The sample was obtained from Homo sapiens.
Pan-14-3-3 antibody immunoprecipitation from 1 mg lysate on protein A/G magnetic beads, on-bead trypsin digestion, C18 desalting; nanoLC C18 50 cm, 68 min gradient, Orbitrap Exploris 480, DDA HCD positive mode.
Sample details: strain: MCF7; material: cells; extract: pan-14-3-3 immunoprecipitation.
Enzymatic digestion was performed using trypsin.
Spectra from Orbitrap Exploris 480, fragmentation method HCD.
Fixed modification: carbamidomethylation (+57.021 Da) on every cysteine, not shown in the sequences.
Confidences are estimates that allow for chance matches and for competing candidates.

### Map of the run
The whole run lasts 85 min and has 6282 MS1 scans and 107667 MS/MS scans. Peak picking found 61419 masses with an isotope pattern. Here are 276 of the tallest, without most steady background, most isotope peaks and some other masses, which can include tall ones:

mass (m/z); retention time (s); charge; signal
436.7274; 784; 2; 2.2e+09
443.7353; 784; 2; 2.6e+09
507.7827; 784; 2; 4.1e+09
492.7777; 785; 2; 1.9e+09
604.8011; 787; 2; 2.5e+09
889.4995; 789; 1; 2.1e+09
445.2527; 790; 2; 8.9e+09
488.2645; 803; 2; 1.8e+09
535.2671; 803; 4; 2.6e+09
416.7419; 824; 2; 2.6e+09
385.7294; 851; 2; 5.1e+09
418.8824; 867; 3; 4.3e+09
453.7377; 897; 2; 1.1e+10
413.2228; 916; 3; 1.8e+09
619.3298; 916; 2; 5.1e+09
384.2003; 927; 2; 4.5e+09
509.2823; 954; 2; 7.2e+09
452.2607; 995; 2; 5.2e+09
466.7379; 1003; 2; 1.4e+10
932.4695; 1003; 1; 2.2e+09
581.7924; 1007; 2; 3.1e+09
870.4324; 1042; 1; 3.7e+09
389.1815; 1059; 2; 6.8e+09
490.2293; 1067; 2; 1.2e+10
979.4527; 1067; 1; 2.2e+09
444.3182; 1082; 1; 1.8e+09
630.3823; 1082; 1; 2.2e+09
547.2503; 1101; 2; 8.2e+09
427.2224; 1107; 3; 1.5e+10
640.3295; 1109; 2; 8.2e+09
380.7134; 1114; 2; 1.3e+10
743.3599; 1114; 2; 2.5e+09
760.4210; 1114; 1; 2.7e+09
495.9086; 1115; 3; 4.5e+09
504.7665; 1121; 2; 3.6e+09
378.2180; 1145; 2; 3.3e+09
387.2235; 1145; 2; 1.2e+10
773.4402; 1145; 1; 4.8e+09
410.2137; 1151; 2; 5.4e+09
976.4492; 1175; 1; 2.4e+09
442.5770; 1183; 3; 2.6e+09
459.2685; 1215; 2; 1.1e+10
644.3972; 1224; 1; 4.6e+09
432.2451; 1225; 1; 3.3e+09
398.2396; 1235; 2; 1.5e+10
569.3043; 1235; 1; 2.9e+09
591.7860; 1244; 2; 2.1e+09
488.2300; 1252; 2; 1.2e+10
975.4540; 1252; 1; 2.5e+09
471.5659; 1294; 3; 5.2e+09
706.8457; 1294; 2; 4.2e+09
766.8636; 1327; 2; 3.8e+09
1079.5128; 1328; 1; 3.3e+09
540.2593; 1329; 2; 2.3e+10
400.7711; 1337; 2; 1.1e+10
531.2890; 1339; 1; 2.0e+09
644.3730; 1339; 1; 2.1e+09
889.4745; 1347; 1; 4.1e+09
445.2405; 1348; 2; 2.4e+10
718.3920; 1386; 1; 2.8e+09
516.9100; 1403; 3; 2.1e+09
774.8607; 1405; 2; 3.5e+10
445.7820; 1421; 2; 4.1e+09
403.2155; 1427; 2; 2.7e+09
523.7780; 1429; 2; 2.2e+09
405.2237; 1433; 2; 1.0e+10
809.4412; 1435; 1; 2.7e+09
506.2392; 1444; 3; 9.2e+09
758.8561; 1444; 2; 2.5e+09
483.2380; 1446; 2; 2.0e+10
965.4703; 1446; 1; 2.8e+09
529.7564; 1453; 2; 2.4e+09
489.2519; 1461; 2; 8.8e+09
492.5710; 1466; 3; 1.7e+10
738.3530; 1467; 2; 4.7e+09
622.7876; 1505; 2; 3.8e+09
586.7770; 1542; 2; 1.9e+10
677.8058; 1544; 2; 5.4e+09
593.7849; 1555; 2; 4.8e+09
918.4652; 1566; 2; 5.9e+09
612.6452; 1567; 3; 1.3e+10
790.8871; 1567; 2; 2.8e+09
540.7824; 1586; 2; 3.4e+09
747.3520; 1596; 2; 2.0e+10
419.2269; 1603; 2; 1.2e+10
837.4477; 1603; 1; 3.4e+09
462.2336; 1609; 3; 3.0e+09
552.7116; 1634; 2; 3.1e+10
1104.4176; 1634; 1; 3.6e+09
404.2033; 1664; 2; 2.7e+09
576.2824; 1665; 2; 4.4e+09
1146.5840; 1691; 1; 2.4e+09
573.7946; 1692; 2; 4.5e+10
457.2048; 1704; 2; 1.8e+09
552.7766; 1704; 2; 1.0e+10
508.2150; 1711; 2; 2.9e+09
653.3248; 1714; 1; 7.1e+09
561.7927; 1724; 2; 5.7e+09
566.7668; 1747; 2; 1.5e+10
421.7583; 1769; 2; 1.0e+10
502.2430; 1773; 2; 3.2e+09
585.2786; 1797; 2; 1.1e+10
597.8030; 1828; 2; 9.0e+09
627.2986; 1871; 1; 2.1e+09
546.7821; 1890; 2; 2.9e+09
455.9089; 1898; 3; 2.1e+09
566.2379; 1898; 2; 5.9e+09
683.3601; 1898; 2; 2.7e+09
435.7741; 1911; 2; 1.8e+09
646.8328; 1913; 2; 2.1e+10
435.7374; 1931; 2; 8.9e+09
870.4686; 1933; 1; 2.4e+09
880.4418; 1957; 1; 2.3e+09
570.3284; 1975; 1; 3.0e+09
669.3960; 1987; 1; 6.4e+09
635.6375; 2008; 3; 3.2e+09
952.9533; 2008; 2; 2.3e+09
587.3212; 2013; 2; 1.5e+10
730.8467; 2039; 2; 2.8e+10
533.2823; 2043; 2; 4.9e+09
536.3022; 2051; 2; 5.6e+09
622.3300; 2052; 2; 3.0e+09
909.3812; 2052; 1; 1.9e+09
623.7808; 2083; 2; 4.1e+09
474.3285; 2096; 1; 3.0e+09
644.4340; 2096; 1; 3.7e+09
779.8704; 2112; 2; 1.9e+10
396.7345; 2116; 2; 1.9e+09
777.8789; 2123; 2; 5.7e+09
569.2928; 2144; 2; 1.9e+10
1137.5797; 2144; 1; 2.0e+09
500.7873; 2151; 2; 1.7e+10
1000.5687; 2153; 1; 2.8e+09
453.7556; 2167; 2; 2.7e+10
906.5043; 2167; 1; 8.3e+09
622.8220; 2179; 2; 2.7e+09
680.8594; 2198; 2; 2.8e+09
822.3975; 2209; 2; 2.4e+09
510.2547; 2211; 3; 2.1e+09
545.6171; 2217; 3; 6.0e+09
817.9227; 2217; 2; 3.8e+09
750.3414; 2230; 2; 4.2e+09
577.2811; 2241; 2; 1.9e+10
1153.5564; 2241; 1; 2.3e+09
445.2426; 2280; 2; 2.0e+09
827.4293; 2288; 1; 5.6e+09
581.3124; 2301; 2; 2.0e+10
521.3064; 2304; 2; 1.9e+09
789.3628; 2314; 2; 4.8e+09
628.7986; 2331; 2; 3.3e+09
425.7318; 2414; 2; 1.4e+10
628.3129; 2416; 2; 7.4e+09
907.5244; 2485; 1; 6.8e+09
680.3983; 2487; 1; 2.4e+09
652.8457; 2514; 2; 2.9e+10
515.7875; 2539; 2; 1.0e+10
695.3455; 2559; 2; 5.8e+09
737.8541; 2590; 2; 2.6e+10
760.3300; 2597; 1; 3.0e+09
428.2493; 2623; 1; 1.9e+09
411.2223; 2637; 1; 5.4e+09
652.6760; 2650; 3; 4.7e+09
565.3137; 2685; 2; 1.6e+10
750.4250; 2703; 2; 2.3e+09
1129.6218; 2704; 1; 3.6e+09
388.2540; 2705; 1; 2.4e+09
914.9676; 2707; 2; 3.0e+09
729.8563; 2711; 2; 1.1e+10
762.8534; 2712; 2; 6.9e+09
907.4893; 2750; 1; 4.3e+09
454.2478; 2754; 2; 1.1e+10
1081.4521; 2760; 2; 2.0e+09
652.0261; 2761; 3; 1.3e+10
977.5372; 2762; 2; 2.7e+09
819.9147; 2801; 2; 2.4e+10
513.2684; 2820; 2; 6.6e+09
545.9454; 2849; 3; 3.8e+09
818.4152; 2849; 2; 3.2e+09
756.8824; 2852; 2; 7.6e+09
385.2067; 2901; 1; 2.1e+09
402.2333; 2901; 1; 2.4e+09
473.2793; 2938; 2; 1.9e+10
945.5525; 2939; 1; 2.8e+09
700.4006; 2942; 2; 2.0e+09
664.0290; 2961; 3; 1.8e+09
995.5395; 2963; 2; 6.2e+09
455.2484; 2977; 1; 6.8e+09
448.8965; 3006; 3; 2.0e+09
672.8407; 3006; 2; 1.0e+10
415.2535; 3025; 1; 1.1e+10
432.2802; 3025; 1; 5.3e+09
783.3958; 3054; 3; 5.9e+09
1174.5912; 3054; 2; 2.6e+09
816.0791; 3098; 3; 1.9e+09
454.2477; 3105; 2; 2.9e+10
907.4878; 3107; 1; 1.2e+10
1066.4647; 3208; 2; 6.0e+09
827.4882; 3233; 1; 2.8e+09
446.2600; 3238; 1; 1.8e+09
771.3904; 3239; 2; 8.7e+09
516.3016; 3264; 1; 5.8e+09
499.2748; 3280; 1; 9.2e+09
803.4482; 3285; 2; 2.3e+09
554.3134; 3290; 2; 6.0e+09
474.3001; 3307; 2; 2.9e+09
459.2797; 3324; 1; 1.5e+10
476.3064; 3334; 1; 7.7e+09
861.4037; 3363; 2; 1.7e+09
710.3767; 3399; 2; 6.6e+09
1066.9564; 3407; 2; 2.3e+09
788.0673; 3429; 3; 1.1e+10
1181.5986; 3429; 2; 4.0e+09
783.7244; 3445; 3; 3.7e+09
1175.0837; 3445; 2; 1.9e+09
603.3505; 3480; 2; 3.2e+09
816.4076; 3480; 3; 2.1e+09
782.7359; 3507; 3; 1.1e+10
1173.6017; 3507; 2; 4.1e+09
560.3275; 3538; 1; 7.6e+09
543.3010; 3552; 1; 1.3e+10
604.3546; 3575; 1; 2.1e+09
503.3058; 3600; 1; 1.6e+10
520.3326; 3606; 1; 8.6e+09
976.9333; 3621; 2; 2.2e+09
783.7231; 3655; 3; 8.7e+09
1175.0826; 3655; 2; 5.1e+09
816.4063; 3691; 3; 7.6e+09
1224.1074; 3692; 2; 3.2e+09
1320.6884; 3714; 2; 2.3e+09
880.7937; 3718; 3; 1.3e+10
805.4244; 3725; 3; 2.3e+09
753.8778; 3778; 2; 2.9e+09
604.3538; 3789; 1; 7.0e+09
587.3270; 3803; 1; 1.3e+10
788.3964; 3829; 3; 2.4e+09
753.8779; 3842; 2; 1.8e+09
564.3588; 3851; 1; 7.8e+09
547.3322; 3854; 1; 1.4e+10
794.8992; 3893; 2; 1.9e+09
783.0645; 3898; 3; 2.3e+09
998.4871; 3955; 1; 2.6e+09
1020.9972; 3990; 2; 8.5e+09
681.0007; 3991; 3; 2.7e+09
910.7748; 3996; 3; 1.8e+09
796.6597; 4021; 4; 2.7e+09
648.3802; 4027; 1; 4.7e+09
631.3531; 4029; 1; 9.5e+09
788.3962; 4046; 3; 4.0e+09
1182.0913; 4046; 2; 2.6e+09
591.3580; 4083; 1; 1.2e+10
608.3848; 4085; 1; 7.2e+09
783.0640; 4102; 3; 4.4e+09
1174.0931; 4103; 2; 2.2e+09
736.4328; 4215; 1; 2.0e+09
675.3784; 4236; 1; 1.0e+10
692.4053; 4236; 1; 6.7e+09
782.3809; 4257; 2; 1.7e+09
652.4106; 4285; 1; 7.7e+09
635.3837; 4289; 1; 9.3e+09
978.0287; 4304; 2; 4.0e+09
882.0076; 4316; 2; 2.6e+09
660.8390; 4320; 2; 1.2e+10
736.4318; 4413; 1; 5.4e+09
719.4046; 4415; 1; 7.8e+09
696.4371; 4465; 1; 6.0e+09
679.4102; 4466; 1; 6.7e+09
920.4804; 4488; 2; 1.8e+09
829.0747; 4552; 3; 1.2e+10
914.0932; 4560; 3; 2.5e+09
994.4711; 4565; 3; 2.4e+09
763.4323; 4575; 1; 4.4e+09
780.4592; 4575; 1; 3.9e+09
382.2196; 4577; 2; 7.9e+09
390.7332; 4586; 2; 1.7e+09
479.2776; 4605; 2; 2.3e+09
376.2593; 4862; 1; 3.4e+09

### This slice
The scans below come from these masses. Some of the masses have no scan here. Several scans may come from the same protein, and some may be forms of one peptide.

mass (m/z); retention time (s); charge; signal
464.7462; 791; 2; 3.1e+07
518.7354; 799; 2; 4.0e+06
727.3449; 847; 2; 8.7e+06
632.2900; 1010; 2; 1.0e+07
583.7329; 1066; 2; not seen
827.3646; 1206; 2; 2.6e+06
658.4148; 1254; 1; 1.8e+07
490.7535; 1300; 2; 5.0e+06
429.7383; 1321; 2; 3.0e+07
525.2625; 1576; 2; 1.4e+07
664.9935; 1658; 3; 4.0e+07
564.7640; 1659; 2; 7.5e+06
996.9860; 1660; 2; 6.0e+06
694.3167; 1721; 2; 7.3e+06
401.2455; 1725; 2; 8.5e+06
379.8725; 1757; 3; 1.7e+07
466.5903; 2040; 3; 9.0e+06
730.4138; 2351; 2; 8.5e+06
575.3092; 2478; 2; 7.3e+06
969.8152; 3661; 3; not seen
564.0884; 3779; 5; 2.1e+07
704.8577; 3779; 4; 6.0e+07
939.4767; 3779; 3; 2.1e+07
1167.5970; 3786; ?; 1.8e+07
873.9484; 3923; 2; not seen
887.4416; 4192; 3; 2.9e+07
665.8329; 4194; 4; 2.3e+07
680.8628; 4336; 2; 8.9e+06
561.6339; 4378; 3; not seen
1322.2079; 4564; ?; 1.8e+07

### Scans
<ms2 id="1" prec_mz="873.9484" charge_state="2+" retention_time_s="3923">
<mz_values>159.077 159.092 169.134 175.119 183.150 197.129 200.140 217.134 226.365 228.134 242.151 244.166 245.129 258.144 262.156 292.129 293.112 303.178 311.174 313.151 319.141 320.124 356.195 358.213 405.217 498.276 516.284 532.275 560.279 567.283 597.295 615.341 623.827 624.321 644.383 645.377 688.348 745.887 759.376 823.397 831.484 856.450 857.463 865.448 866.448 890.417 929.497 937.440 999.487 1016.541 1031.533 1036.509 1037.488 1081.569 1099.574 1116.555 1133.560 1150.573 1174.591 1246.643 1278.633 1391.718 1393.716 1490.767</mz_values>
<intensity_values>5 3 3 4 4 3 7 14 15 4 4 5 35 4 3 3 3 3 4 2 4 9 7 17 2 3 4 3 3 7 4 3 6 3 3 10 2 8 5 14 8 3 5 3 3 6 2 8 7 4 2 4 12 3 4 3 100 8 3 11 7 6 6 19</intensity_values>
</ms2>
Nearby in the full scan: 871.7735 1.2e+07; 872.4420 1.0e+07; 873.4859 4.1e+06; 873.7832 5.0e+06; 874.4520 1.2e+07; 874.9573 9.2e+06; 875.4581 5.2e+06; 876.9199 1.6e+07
Peptide: NLQLQLFMAQQEQR
Match confidence: 99%
Source protein: NEDD4-binding protein 3 (N4BP3, O15049)
Annotated peaks: y1 (175.119); a2 (200.140); b2 (228.134); y2 (303.178); b3 (356.195); y4 (560.279); y5 (688.348); y6 (759.376); prec-NH3(2+) (865.448); y7 (890.417); y8 (1037.488); y9 (1150.573); y10 (1278.633); y11 (1391.718)

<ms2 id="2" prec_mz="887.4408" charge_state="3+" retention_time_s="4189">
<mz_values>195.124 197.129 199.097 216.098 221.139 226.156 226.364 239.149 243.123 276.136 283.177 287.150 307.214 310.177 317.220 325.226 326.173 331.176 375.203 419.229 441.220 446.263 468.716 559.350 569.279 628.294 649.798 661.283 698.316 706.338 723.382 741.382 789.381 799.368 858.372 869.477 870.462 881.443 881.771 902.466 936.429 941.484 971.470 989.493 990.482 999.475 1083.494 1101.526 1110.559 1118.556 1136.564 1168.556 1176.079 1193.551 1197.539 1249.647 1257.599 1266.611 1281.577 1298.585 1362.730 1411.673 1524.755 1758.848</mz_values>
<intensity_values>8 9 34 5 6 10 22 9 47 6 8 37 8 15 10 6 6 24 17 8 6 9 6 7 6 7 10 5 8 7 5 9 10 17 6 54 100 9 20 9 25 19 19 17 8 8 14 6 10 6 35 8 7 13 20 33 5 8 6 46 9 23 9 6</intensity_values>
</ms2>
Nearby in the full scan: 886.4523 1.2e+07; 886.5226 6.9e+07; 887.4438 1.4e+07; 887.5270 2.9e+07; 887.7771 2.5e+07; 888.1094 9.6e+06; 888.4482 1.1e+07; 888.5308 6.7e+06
Peptide: KPVEGYDISFLITNFHTEQMYK
Match confidence: 99%
Source protein: Actin-related protein 2/3 complex subunit 4 (ARPC4, P59998)
Annotated peaks: int(PV) (197.129); int(TN) (216.098); b2 (226.156); b3-H2O (307.214); y2 (310.177); b3 (325.226); int(PVE) (326.173); y3 (441.220); y7(2+) (468.716); y4 (569.279); y10(2+) (649.798); int(PVEGYD) (661.283); y5 (698.316); y11(2+) (706.338); b13-H2O(2+) (723.382); b7 (789.381); y6 (799.368); prec-H2O(3+) (881.443); prec-NH3(3+) (881.771); b8 (902.466); y7 (936.429); b9 (989.493); y8 (1083.494); b19(2+) (1110.559); b10-H2O (1118.556); b10 (1136.564); y19(2+) (1168.556); b20(2+) (1176.079); y9 (1197.539); b11 (1249.647); b21(2+) (1257.599); y21(2+) (1266.611); y10 (1298.585); b12 (1362.730); y11 (1411.673); y12 (1524.755); y14 (1758.848)

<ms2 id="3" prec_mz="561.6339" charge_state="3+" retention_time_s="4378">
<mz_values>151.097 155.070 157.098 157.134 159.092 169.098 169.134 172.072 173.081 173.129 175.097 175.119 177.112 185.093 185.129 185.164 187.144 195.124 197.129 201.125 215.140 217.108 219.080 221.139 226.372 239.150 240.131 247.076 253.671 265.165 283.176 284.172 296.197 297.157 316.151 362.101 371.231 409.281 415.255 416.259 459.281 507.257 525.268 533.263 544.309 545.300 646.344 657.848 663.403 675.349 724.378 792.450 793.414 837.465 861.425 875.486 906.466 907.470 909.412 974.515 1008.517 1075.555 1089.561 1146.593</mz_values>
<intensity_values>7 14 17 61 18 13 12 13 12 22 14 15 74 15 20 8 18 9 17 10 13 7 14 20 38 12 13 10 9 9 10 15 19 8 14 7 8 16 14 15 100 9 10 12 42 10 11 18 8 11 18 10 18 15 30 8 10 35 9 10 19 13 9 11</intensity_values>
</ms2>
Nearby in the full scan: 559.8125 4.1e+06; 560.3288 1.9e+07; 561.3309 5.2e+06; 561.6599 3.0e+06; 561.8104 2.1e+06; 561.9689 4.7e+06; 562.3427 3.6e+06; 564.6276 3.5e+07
Peptide: ALPSPAATIWDYIHK
Match confidence: 99%
Source protein: Metastasis-associated in colon cancer protein 1 (MACC1, Q6ZN28)
Annotated peaks: a2 (157.134); immonium W (159.092); b2 (185.129); y2 (284.172); y11(2+) (657.848); y5 (675.349); y6 (861.425); y7 (974.515); y8 (1075.555); y9 (1146.593)

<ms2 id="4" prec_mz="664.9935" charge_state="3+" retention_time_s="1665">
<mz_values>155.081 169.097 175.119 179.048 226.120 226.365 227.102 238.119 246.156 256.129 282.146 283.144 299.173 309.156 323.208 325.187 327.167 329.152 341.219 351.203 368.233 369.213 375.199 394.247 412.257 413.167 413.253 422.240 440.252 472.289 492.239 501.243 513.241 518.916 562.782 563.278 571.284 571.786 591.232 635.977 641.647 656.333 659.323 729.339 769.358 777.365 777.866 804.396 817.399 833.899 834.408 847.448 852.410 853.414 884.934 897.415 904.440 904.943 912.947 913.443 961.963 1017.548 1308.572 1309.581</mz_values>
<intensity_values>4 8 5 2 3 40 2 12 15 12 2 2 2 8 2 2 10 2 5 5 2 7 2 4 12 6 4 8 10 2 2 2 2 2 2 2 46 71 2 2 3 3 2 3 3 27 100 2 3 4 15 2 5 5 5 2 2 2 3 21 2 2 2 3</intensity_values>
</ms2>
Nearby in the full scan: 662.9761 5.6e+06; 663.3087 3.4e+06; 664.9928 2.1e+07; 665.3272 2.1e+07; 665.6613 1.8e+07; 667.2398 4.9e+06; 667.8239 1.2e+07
Peptide: APGTLPEADPSARPEEEAR
Match confidence: 90%
Source protein: NEDD4-binding protein 3 (N4BP3, O15049)
Annotated peaks: b2 (169.097); y1 (175.119); b3 (226.120); int(PGT-H2O) (238.119); y2 (246.156); int(PGT) (256.129); a4 (299.173); b4-H2O (309.156); b4 (327.167); int(PGTL) (369.213); y3 (375.199); a5 (412.257); int(PEAD) (413.167); b5-H2O (422.240); b5 (440.252); y10(2+) (571.284); prec-NH3(3+) (659.323); y14(2+) (777.365); y15(2+) (833.899); b9-H2O (834.408); b9 (852.410); b9 iso1 (853.414); y17(2+) (912.947)

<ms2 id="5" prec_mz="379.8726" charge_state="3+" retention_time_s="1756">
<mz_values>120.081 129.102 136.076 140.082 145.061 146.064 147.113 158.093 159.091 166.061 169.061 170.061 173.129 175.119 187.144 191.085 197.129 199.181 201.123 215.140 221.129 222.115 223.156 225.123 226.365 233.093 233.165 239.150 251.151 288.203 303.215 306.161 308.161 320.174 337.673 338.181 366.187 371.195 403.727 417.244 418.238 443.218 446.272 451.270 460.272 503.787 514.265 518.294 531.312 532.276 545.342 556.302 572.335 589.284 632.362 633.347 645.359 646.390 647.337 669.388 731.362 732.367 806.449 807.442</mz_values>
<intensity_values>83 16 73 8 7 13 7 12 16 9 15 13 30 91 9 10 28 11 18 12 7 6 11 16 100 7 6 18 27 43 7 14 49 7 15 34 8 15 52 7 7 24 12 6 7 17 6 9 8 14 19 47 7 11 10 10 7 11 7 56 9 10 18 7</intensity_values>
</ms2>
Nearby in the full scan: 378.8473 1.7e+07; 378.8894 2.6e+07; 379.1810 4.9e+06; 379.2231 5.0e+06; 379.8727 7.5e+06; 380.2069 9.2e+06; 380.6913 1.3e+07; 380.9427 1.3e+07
Peptide: MSIHLIHMR
Match confidence: 99%
Source protein: HIG1 domain family member 1A, mitochondrial (HIGD1A, Q9Y241) (or a close relative)
Annotated peaks: y1-NH3 (158.093); y1 (175.119); a2 (191.085); y3(2+) (222.115); y2 (306.161); int(SIH-H2O) (320.174); int(SIH) (338.181); y6(2+) (403.727); y3 (443.218); int(SIHL) (451.270); y7(2+) (460.272); y8(2+) (503.787); y4 (556.302); y5 (669.388); y6 (806.449)

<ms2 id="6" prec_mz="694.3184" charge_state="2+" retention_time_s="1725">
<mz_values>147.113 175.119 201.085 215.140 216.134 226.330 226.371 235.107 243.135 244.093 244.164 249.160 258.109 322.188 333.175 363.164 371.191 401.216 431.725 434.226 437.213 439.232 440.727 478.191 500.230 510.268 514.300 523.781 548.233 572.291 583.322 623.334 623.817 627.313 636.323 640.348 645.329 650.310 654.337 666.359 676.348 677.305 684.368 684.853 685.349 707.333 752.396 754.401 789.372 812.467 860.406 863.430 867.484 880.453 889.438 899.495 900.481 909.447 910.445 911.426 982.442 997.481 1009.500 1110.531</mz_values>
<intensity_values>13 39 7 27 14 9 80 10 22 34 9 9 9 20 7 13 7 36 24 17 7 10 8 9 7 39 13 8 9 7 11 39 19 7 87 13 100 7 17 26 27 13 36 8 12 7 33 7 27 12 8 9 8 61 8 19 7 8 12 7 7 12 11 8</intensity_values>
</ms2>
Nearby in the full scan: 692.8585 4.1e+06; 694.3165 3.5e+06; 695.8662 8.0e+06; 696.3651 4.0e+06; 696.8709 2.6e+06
Peptide: AGDFSKTS[Phospho]LPER
Match confidence: 98%
Source protein: NEDD4-binding protein 3 (N4BP3, O15049)
Annotated peaks: y1 (175.119); b3 (244.093); y3 (401.216); b5 (478.191); y4 (514.300); y9-H3PO4(2+) (523.781); y5-H3PO4 (583.322); prec-H3PO4(2+) (645.329); y6-H3PO4 (684.368); b7 (707.333); y7-H3PO4 (812.467); b9-H3PO4 (889.438); y8-H3PO4 (899.495); y7 (910.445); y8 (997.481)

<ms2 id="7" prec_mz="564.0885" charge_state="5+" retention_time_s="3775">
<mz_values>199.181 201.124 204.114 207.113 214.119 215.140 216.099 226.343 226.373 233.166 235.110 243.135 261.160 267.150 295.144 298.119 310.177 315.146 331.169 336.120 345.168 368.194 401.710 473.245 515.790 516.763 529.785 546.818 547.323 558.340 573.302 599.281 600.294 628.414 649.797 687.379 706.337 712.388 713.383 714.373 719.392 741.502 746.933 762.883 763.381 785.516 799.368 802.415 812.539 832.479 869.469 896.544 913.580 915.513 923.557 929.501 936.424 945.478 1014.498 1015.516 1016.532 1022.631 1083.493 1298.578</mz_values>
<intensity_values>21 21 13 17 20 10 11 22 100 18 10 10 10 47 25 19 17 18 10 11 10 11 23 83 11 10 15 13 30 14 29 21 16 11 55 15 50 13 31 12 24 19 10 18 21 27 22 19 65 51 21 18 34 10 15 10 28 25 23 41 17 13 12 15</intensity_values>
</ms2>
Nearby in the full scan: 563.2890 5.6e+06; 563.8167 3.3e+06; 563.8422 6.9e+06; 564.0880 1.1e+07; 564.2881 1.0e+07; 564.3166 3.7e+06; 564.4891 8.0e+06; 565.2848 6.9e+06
Compared with scan 2, this peptide measures about 156.11 Da heavier. The peaks in common include scan 2's y2, y6, y7, y8, y10, y10(2+) and y11(2+). Moved by the same mass: that scan's b7 to 945.478 (b8 here).
Peptide: RKPVEGYDISFLITNFHTEQMYK
Match confidence: 99%
Source protein: Actin-related protein 2/3 complex subunit 4 (ARPC4, P59998)
Annotated peaks: y2 (310.177); int(GYD) (336.120); b8(2+) (473.245); b9(2+) (529.785); b10(2+) (573.302); y9(2+) (599.281); y10(2+) (649.797); y11(2+) (706.337); y12(2+) (762.883); y12(2+) iso1 (763.381); y6 (799.368); y7 (936.424); b8 (945.478); y8 (1083.493); y10 (1298.578)

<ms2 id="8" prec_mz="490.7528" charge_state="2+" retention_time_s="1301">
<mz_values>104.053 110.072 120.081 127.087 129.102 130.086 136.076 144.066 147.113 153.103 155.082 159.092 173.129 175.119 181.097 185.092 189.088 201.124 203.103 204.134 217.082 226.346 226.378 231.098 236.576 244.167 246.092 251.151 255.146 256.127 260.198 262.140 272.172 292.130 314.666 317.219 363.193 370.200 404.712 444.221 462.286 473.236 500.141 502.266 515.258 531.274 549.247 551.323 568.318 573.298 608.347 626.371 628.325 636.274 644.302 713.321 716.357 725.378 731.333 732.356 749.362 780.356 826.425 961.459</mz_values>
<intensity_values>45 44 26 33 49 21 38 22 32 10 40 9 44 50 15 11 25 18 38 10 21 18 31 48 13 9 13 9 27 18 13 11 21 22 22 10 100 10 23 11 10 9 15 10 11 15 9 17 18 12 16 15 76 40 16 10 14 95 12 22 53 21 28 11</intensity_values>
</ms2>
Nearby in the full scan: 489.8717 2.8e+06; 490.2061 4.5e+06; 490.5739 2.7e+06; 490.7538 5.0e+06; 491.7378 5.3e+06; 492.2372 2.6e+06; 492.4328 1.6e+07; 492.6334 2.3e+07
Peptide: GPTPPAMGPR
Match confidence: 99%
Source protein: MAP7 domain-containing protein 1 (MAP7D1, Q3KQU3)
Annotated peaks: immonium M (104.053); a2 (127.087); b2 (155.082); y1 (175.119); y2-NH3 (255.146); b3 (256.127); y2 (272.172); y6(2+) (314.666); y7(2+) (363.193); y8-H2O(2+) (404.712); y5 (531.274); y6 (628.325); y7 (725.378); y8 (826.425)
Probable co-eluting peptide: SRAEAESWYRSK, 3+, precursor 490.57. Ions: y1 (147.113); b4 (444.221); b5 (515.258); b6 (644.302); b7 (731.333)

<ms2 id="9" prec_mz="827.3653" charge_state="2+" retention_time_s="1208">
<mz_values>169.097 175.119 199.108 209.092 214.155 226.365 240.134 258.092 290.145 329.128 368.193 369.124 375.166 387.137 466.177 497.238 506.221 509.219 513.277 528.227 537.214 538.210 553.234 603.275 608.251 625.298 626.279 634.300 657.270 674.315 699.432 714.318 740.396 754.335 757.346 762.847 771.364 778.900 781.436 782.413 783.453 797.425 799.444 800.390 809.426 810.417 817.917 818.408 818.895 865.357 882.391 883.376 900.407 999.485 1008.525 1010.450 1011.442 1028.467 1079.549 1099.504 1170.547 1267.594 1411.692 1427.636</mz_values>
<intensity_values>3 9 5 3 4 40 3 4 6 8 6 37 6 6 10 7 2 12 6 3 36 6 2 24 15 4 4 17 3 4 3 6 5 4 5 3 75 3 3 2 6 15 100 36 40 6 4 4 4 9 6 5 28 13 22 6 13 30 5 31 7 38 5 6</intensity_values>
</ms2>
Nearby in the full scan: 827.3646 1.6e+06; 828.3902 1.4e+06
Peptide: EPCPAAQEPAPSEDR
Match confidence: 99%
Source protein: CRACD-like protein (CRACDL, Q6NV74)
Annotated peaks: int(PA) (169.097); y1 (175.119); a2 (199.108); b2-H2O (209.092); int(PAA) (240.134); int(PC) (258.092); y2 (290.145); int(CPA) (329.128); int(PAAQ) (368.193); b3-H2O (369.124); b3 (387.137); b4-H2O (466.177); int(PAAQE) (497.238); y4 (506.221); b5-H2O (537.214); y5 (603.275); b6-H2O (608.251); y12-H2O(2+) (625.298); y12(2+) (634.300); y6 (674.315); y13(2+) (714.318); y7-NH3 (754.335); y14(2+) (762.847); y7 (771.364); b8-H2O (865.357); y8-H2O (882.391); y8 (900.407); y9-H2O (1010.450); y9-NH3 (1011.442); y9 (1028.467); y10 (1099.504); y11 (1170.547); y12 (1267.594); y13 (1427.636)

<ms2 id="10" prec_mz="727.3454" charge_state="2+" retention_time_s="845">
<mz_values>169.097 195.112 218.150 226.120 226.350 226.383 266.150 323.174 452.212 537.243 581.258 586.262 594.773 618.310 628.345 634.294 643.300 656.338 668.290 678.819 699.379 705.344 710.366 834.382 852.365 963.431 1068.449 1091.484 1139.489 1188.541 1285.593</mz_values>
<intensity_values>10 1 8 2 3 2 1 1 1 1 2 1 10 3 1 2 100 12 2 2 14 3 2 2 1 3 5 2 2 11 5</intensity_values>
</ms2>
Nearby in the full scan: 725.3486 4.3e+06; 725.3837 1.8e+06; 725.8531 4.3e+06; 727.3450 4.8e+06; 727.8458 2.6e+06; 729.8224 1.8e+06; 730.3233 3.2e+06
Peptide: PAPPQEESPSSEAK
Match confidence: 99%
Source protein: MAP7 domain-containing protein 1 (MAP7D1, Q3KQU3)
Annotated peaks: b2 (169.097); int(PP) (195.112); y2 (218.150); int(PQ) (226.120); b3 (266.150); int(PPQ) (323.174); int(PPQE) (452.212); y10-H2O(2+) (537.243); int(PPQEE) (581.258); y11-NH3(2+) (586.262); y11(2+) (594.773); y6 (618.310); y12-H2O(2+) (634.294); y12(2+) (643.300); int(PPQEES) (668.290); y13(2+) (678.819); y7 (705.344); y8 (834.382); y9 (963.431); y10 (1091.484); y11 (1188.541); y12 (1285.593)

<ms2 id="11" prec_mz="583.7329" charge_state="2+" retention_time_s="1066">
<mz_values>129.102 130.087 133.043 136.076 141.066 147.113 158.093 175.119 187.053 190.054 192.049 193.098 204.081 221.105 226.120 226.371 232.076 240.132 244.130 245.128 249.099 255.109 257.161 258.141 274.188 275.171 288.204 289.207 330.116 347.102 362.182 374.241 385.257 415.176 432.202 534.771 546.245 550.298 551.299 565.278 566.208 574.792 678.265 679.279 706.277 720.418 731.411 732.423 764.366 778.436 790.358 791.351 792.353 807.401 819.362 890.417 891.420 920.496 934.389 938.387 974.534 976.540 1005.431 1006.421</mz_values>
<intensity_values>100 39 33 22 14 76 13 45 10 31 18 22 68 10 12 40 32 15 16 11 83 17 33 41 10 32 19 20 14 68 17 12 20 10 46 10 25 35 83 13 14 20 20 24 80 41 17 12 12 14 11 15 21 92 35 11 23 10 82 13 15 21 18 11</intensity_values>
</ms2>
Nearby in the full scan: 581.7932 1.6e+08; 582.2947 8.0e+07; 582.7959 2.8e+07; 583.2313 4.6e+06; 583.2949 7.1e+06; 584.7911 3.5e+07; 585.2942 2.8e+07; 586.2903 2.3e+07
Peptide: CADICNPCR as its M+1 isotope
Match confidence: 99%
Source protein: High affinity 3',5'-cyclic-AMP phosphodiesterase 7A (PDE7A, Q13946) (or a close relative)
Annotated peaks: a1 (133.043); y1-NH3 (158.093); y1 (175.119); a2 (204.081); b2 (232.076); b3 (347.102); y3-NH3 (415.176); y3 (432.202); y4 (546.245); y5 (706.277); y6 (819.362); y7 (934.389); y8 (1005.431)

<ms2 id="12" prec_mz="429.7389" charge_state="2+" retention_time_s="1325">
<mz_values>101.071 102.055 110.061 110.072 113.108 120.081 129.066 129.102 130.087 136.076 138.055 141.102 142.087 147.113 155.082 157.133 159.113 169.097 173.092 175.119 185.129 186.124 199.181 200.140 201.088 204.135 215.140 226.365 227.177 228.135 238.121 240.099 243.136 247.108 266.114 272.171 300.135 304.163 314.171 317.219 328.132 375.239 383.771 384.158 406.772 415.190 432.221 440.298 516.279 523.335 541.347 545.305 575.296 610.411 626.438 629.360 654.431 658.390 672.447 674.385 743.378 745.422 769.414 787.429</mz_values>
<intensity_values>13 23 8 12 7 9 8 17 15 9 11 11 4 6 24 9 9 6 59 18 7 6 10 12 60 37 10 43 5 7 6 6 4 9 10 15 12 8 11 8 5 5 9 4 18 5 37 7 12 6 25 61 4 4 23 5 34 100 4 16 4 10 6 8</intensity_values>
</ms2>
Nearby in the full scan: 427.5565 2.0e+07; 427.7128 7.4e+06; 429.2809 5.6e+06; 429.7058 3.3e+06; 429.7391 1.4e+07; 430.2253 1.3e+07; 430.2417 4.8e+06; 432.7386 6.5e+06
Peptide: AELLQER
Match confidence: 95%
Source protein: NEDD4-binding protein 3 (N4BP3, O15049) (or a close relative)
Annotated peaks: immonium Q (101.071); immonium E (102.055); a2 (173.092); y1 (175.119); b2 (201.088); y2 (304.163); b3 (314.171); y3-NH3 (415.190); y3 (432.221); y4 (545.305); y5 (658.390); y6-H2O (769.414); y6 (787.429)

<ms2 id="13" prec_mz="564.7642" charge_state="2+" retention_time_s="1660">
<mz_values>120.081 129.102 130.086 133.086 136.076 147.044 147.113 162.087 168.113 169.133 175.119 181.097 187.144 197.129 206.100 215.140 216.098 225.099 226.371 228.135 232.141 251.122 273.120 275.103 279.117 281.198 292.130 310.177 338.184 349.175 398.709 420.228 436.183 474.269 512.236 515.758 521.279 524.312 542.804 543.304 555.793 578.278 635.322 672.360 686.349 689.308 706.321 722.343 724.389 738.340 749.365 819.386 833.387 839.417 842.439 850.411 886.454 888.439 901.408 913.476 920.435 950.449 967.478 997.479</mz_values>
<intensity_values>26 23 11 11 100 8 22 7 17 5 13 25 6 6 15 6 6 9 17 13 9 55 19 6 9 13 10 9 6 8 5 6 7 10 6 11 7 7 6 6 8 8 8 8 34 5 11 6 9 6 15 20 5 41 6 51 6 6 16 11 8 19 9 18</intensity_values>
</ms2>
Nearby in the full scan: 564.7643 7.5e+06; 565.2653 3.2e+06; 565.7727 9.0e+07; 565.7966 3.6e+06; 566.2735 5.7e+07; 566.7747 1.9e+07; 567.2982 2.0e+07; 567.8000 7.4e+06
Peptide: MFTNNTCLK
Match confidence: 99%
Source protein: E3 ubiquitin-protein ligase HECW2 (HECW2, Q9P2P5)
Annotated peaks: immonium F (120.081); y1-H2O (129.102); y1-NH3 (130.086); y1 (147.113); a2 (251.122); b2 (279.117); y3 (420.228); y4 (521.279); y5 (635.322); y6 (749.365); y7-NH3 (833.387); y7 (850.411); y8 (997.479)
Probable co-eluting peptide: LKDDSIVDVQNTESK, 3+, precursor 564.29. Ions: y5 (578.278); b6 (672.360); b8 (886.454); y8 (920.435)

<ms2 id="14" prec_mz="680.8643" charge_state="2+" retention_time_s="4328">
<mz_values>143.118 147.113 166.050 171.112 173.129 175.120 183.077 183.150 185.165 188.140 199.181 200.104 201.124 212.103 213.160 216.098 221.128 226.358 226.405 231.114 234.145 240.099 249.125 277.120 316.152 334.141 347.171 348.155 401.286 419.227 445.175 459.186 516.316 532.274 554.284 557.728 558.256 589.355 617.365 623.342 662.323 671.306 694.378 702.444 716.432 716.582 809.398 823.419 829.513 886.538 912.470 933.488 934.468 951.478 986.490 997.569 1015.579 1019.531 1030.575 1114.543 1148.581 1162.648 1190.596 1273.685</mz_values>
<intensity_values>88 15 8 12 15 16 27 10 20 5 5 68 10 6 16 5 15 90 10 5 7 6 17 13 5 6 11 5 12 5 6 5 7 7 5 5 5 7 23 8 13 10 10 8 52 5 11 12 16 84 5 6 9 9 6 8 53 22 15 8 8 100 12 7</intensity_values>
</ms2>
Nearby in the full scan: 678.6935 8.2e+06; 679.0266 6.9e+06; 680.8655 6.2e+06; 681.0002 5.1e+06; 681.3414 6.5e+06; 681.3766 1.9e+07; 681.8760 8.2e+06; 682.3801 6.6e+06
Peptide: LVEPLFTEWAR
Match confidence: 75%
Source protein: High affinity 3',5'-cyclic-AMP phosphodiesterase 7A (PDE7A, Q13946), if the peptide is right
Annotated peaks: y1 (175.120); a2 (185.165); b2 (213.160); y5 (662.323); y6 (809.398); y8 (1019.531); y9 (1148.581)

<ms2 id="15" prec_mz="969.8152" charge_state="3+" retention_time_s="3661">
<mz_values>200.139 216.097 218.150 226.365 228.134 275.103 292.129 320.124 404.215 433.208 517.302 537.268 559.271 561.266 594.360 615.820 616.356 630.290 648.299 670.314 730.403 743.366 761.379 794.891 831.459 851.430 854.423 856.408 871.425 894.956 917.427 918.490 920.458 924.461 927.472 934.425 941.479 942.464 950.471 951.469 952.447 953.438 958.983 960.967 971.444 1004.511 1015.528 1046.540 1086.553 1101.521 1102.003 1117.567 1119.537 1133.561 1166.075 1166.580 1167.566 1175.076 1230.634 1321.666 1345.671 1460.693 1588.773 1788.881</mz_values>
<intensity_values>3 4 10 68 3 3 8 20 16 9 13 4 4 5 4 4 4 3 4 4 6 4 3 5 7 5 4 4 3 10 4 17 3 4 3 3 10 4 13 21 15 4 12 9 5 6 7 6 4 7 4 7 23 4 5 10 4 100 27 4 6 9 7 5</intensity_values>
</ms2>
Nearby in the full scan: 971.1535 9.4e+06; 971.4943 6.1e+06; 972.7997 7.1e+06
Peptide: no reliable match

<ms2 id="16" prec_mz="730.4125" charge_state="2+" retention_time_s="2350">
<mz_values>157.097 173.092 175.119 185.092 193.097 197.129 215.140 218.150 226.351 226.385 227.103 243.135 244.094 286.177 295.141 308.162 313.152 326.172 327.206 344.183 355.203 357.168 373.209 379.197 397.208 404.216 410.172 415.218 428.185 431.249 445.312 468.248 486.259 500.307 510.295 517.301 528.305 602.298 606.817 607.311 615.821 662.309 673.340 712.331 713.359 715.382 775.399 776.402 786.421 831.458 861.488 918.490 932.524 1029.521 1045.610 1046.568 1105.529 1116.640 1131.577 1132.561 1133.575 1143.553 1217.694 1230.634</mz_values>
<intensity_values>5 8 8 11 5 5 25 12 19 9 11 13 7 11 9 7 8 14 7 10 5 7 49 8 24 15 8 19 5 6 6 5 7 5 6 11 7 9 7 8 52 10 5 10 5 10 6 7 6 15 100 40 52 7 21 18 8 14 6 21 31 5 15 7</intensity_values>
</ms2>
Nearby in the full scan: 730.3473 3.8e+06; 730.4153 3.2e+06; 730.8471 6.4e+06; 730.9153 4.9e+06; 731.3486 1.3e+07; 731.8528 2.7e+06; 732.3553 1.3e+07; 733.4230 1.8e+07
Peptide: no peptide assigned
Part of the spectrum fits: DDPSQSTNVLGEAK, 2+, precursor 730.85. Ions: y2 (218.150); y4 (404.216); y5 (517.301); y8 (831.458); y9 (918.490); y11 (1133.575); y12 (1230.634)

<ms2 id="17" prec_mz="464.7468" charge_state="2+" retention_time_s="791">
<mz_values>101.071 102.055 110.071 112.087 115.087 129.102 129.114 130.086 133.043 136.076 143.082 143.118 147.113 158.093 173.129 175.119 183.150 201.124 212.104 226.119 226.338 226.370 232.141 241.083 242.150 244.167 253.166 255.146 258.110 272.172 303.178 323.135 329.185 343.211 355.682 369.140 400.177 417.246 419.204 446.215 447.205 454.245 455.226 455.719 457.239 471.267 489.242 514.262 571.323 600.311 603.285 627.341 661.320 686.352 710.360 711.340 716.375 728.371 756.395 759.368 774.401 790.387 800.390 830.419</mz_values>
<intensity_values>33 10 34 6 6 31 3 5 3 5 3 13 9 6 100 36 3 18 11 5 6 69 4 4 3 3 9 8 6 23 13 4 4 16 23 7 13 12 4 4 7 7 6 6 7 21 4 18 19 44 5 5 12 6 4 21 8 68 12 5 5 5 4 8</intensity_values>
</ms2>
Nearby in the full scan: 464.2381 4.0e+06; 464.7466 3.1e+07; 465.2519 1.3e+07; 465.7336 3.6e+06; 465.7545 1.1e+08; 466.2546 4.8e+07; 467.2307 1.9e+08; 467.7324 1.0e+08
Peptide: SLQEQAPR
Match confidence: 99%
Source protein: NEDD4-binding protein 3 (N4BP3, O15049)
Annotated peaks: immonium Q (101.071); immonium E (102.055); immonium R-NH3 (112.087); immonium R (129.114); y1-NH3 (158.093); a2 (173.129); y1 (175.119); b2 (201.124); int(LQ) (242.150); y2-NH3 (255.146); int(QE) (258.110); y2 (272.172); b3 (329.185); y3 (343.211); y6-H2O(2+) (355.682); y4-NH3 (454.245); y4 (471.267); y5 (600.311); y6-H2O (710.360); y6-NH3 (711.340); y6 (728.371)

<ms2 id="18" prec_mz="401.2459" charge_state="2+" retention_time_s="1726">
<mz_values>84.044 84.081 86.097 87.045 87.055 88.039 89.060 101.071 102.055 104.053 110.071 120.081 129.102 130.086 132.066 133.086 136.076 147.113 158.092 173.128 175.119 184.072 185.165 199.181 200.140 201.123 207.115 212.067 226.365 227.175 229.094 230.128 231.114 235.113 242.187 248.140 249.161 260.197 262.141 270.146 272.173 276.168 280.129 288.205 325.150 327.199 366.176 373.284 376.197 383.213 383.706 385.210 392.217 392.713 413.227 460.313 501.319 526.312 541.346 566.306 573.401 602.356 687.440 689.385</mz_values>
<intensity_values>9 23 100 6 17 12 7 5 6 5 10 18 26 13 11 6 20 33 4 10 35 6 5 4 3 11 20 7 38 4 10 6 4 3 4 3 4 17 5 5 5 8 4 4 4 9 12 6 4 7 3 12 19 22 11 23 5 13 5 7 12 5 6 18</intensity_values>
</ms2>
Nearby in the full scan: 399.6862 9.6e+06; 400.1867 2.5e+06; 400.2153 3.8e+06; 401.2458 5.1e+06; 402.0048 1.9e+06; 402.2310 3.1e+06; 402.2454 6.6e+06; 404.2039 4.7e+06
Peptide: NNISILK
Match confidence: 99%
Source protein: Metastasis-associated in colon cancer protein 1 (MACC1, Q6ZN28)
Annotated peaks: immonium K-NH3 (84.081); immonium L/I (86.097); a1 (87.055); y1-H2O (129.102); y1-NH3 (130.086); y1 (147.113); b2-NH3 (212.067); b2 (229.094); y2-H2O (242.187); y2 (260.197); b3-NH3 (325.150); y3 (373.284); y4 (460.313); y5 (573.401); y6 (687.440)

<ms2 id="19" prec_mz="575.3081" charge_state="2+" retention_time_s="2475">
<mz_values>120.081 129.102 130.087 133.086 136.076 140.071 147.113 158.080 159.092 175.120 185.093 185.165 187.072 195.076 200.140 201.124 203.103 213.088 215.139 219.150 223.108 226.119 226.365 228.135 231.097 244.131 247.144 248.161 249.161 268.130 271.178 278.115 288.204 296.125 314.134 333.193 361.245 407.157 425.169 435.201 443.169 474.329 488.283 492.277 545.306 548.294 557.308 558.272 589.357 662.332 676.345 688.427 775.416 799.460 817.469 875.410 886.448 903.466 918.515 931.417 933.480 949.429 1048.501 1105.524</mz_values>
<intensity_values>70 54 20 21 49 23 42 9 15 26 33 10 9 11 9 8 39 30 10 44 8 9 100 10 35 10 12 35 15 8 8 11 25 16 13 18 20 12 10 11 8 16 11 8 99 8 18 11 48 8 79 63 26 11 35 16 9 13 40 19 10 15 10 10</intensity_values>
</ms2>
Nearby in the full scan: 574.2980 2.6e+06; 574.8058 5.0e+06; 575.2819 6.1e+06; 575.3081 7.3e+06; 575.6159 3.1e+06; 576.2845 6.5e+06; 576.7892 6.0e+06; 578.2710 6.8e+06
Peptide: FVQLNICQK
Match confidence: 95%
Source protein: Unconventional myosin-X (MYO10, Q9HD67)
Annotated peaks: immonium F (120.081); y1-H2O (129.102); y1-NH3 (130.087); y1 (147.113); a2 (219.150); b2 (247.144); y3 (435.201); b4 (488.283); y4 (548.294); y5 (662.332); y6 (775.416); y7-NH3 (886.448); y7 (903.466)
Probable co-eluting peptide: ETTEVDLLTK, 2+, precursor 574.81. Ions: b2 (231.097); y2 (248.161); y3 (361.245); y4 (474.329); y5 (589.357); y6 (688.427); y7 (817.469); y8 (918.515)

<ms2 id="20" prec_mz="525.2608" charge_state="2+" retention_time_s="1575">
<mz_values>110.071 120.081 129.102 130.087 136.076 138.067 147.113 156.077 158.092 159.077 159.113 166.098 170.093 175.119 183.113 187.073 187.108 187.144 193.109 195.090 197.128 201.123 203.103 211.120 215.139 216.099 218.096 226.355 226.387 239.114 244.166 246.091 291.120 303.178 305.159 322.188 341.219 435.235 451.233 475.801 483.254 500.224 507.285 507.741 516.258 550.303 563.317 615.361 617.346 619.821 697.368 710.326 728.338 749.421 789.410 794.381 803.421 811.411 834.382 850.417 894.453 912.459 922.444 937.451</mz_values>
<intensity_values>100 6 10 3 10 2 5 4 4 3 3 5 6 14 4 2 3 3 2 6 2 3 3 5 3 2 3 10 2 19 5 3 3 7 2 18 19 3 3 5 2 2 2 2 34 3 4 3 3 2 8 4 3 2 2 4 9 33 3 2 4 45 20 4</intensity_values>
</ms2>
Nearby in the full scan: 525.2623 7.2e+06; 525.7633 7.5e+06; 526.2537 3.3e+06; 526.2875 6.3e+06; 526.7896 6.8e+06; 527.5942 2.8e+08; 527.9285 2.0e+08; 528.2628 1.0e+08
Peptide: HTNFVEFR
Match confidence: 99%
Source protein: AP-2 complex subunit sigma (AP2S1, P53680)
Annotated peaks: immonium H (110.071); immonium F (120.081); y1-NH3 (158.092); y1 (175.119); a2 (211.120); int(TN) (216.099); b2 (239.114); y2-NH3 (305.159); y2 (322.188); y3 (451.233); b4 (500.224); prec-H2O(2+) (516.258); y4 (550.303); y5 (697.368); b6-H2O (710.326); b6 (728.338); y6-NH3 (794.381); y6 (811.411); y7-H2O (894.453); y7 (912.459)

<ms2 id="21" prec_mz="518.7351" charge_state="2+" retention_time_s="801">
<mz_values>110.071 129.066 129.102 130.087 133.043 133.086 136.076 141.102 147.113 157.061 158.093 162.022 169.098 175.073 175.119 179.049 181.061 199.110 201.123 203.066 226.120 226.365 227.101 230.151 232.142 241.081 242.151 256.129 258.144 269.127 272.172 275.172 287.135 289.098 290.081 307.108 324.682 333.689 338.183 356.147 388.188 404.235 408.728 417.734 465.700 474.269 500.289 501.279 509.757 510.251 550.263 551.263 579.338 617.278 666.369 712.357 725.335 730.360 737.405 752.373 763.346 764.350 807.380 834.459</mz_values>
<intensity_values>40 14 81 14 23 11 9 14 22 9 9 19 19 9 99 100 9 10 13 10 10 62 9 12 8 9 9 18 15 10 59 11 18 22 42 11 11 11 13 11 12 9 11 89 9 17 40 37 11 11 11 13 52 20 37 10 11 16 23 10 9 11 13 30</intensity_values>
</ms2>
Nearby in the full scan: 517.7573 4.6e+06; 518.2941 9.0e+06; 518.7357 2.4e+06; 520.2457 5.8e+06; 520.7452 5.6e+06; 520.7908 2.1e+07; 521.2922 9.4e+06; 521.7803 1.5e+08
Peptide: TKEEELQC
Match confidence: 90%
Source protein: Tumor protein D53 (TPD52L1, Q16890)
Annotated peaks: immonium C(cam) (133.043); y1 (179.049); b2 (230.151); y2-H2O (289.098); y2-NH3 (290.081); y2 (307.108); b5 (617.278); b6-H2O (712.357); b6 (730.360)

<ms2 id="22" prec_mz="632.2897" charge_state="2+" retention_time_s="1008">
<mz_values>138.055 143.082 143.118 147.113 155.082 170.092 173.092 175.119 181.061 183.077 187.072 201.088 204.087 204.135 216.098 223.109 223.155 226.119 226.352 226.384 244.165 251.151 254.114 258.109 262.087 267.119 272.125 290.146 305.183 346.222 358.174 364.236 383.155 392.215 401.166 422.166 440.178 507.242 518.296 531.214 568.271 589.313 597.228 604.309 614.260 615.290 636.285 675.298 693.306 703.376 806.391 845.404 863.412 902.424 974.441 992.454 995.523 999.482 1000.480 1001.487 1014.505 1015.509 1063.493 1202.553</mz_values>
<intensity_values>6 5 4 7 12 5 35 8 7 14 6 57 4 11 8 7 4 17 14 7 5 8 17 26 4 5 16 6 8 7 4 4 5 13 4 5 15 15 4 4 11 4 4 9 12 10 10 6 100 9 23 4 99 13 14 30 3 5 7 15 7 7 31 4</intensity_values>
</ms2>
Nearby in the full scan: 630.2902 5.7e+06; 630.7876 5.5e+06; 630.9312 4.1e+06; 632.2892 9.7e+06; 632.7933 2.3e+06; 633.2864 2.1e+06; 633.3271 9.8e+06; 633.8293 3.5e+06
Peptide: EAAEGLGEDSTGK
Match confidence: 99%
Source protein: CRACD-like protein (CRACDL, Q6NV74)
Annotated peaks: int(AA) (143.082); y1 (147.113); a2 (173.092); b2-H2O (183.077); int(EG) (187.072); b2 (201.088); y2 (204.135); b3-H2O (254.114); int(AEG) (258.109); b3 (272.125); y3 (305.183); b4-H2O (383.155); y4 (392.215); b4 (401.166); b5-H2O (440.178); y5 (507.242); y6 (636.285); y7-H2O (675.298); y7 (693.306); y8 (806.391); y9-H2O (845.404); y9 (863.412); y10-H2O (974.441); y10 (992.454); y11 (1063.493)

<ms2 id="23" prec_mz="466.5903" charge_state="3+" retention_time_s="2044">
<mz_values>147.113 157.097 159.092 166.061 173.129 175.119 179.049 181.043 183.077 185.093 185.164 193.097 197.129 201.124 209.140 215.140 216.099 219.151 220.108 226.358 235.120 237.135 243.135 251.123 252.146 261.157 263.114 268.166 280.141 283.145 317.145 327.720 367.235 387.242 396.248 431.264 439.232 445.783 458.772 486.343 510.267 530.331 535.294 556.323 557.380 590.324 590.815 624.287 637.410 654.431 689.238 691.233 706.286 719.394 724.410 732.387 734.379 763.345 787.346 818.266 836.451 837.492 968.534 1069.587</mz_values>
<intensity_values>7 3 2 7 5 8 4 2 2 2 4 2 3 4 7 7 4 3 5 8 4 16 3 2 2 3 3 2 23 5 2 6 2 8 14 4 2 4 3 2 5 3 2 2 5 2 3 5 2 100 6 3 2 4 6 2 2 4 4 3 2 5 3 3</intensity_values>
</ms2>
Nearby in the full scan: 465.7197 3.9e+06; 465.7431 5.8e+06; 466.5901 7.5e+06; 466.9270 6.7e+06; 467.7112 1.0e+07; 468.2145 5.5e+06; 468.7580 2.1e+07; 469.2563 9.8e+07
Peptide: LSQTMLGHVGLNK
Match confidence: 90%
Source protein: High affinity 3',5'-cyclic-AMP phosphodiesterase 7A (PDE7A, Q13946)
Annotated peaks: y1 (147.113); a2 (173.129); b2 (201.124); y2 (261.157); y4 (431.264); y5 (530.331); y10(2+) (535.294); y11-H2O(2+) (590.324); y11-NH3(2+) (590.815); y7 (724.410); y8 (837.492); y9 (968.534); y10 (1069.587)

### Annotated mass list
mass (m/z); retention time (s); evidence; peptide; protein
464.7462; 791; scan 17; SLQEQAPR; N4BP3
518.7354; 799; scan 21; TKEEELQC; TPD52L1
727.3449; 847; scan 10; PAPPQEESPSSEAK; MAP7D1
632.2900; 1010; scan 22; EAAEGLGEDSTGK; CRACDL
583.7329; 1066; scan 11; CADICNPCR as its M+1 isotope; PDE7A (or a close relative)
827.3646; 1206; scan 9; EPCPAAQEPAPSEDR; CRACDL
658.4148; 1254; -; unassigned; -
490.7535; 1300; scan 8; GPTPPAMGPR; MAP7D1
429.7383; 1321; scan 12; AELLQER; N4BP3 (or a close relative)
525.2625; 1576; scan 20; HTNFVEFR; AP2S1
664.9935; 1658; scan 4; APGTLPEADPSARPEEEAR; N4BP3
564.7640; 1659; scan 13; MFTNNTCLK; HECW2
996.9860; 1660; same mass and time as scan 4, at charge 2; APGTLPEADPSARPEEEAR; N4BP3
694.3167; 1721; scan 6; AGDFSKTS[Phospho]LPER; N4BP3
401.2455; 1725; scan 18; NNISILK; MACC1
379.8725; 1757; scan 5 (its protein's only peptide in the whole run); MSIHLIHMR; HIGD1A (or a close relative) (rests on one peptide)
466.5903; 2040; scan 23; LSQTMLGHVGLNK; PDE7A
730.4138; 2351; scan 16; unassigned; -
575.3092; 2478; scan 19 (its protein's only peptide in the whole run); FVQLNICQK; MYO10 (rests on one peptide)
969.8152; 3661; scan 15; unassigned; -
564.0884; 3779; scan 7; RKPVEGYDISFLITNFHTEQMYK; ARPC4
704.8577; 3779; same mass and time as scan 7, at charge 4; RKPVEGYDISFLITNFHTEQMYK; ARPC4
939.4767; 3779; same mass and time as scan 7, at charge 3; RKPVEGYDISFLITNFHTEQMYK; ARPC4
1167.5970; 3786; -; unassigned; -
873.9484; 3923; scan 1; NLQLQLFMAQQEQR; N4BP3
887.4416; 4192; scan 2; KPVEGYDISFLITNFHTEQMYK; ARPC4
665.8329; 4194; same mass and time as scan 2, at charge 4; KPVEGYDISFLITNFHTEQMYK; ARPC4
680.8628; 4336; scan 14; LVEPLFTEWAR (uncertain); PDE7A, if the peptide is right
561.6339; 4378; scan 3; ALPSPAATIWDYIHK; MACC1
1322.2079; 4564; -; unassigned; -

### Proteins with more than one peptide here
- Scans 1, 4, 6, 12 and 17: 5 peptides of NEDD4-binding protein 3 (N4BP3, O15049). These scans cover residues 94-105, 318-331, 349-367, 428-435 and 470-476 of its 544 residues. 1 of the peptides could also come from a close relative.
- Scans 2 and 7: 2 peptides of Actin-related protein 2/3 complex subunit 4 (ARPC4, P59998). These scans cover residues 106-128 of its 168 residues.
- Scans 3 and 18: 2 peptides of Metastasis-associated in colon cancer protein 1 (MACC1, Q6ZN28). These scans cover residues 91-97 and 354-368 of its 852 residues.
- Scans 8 and 10: 2 peptides of MAP7 domain-containing protein 1 (MAP7D1, Q3KQU3). These scans cover residues 79-92 and 95-104 of its 841 residues.
- Scans 9 and 22: 2 peptides of CRACD-like protein (CRACDL, Q6NV74). These scans cover residues 13-25 and 665-679 of its 962 residues.
- Scans 11 and 23: 2 peptides of High affinity 3',5'-cyclic-AMP phosphodiesterase 7A (PDE7A, Q13946). These scans cover residues 360-368 and 436-448 of its 482 residues. 1 of the peptides could also come from a close relative. Scan 14 may belong here too.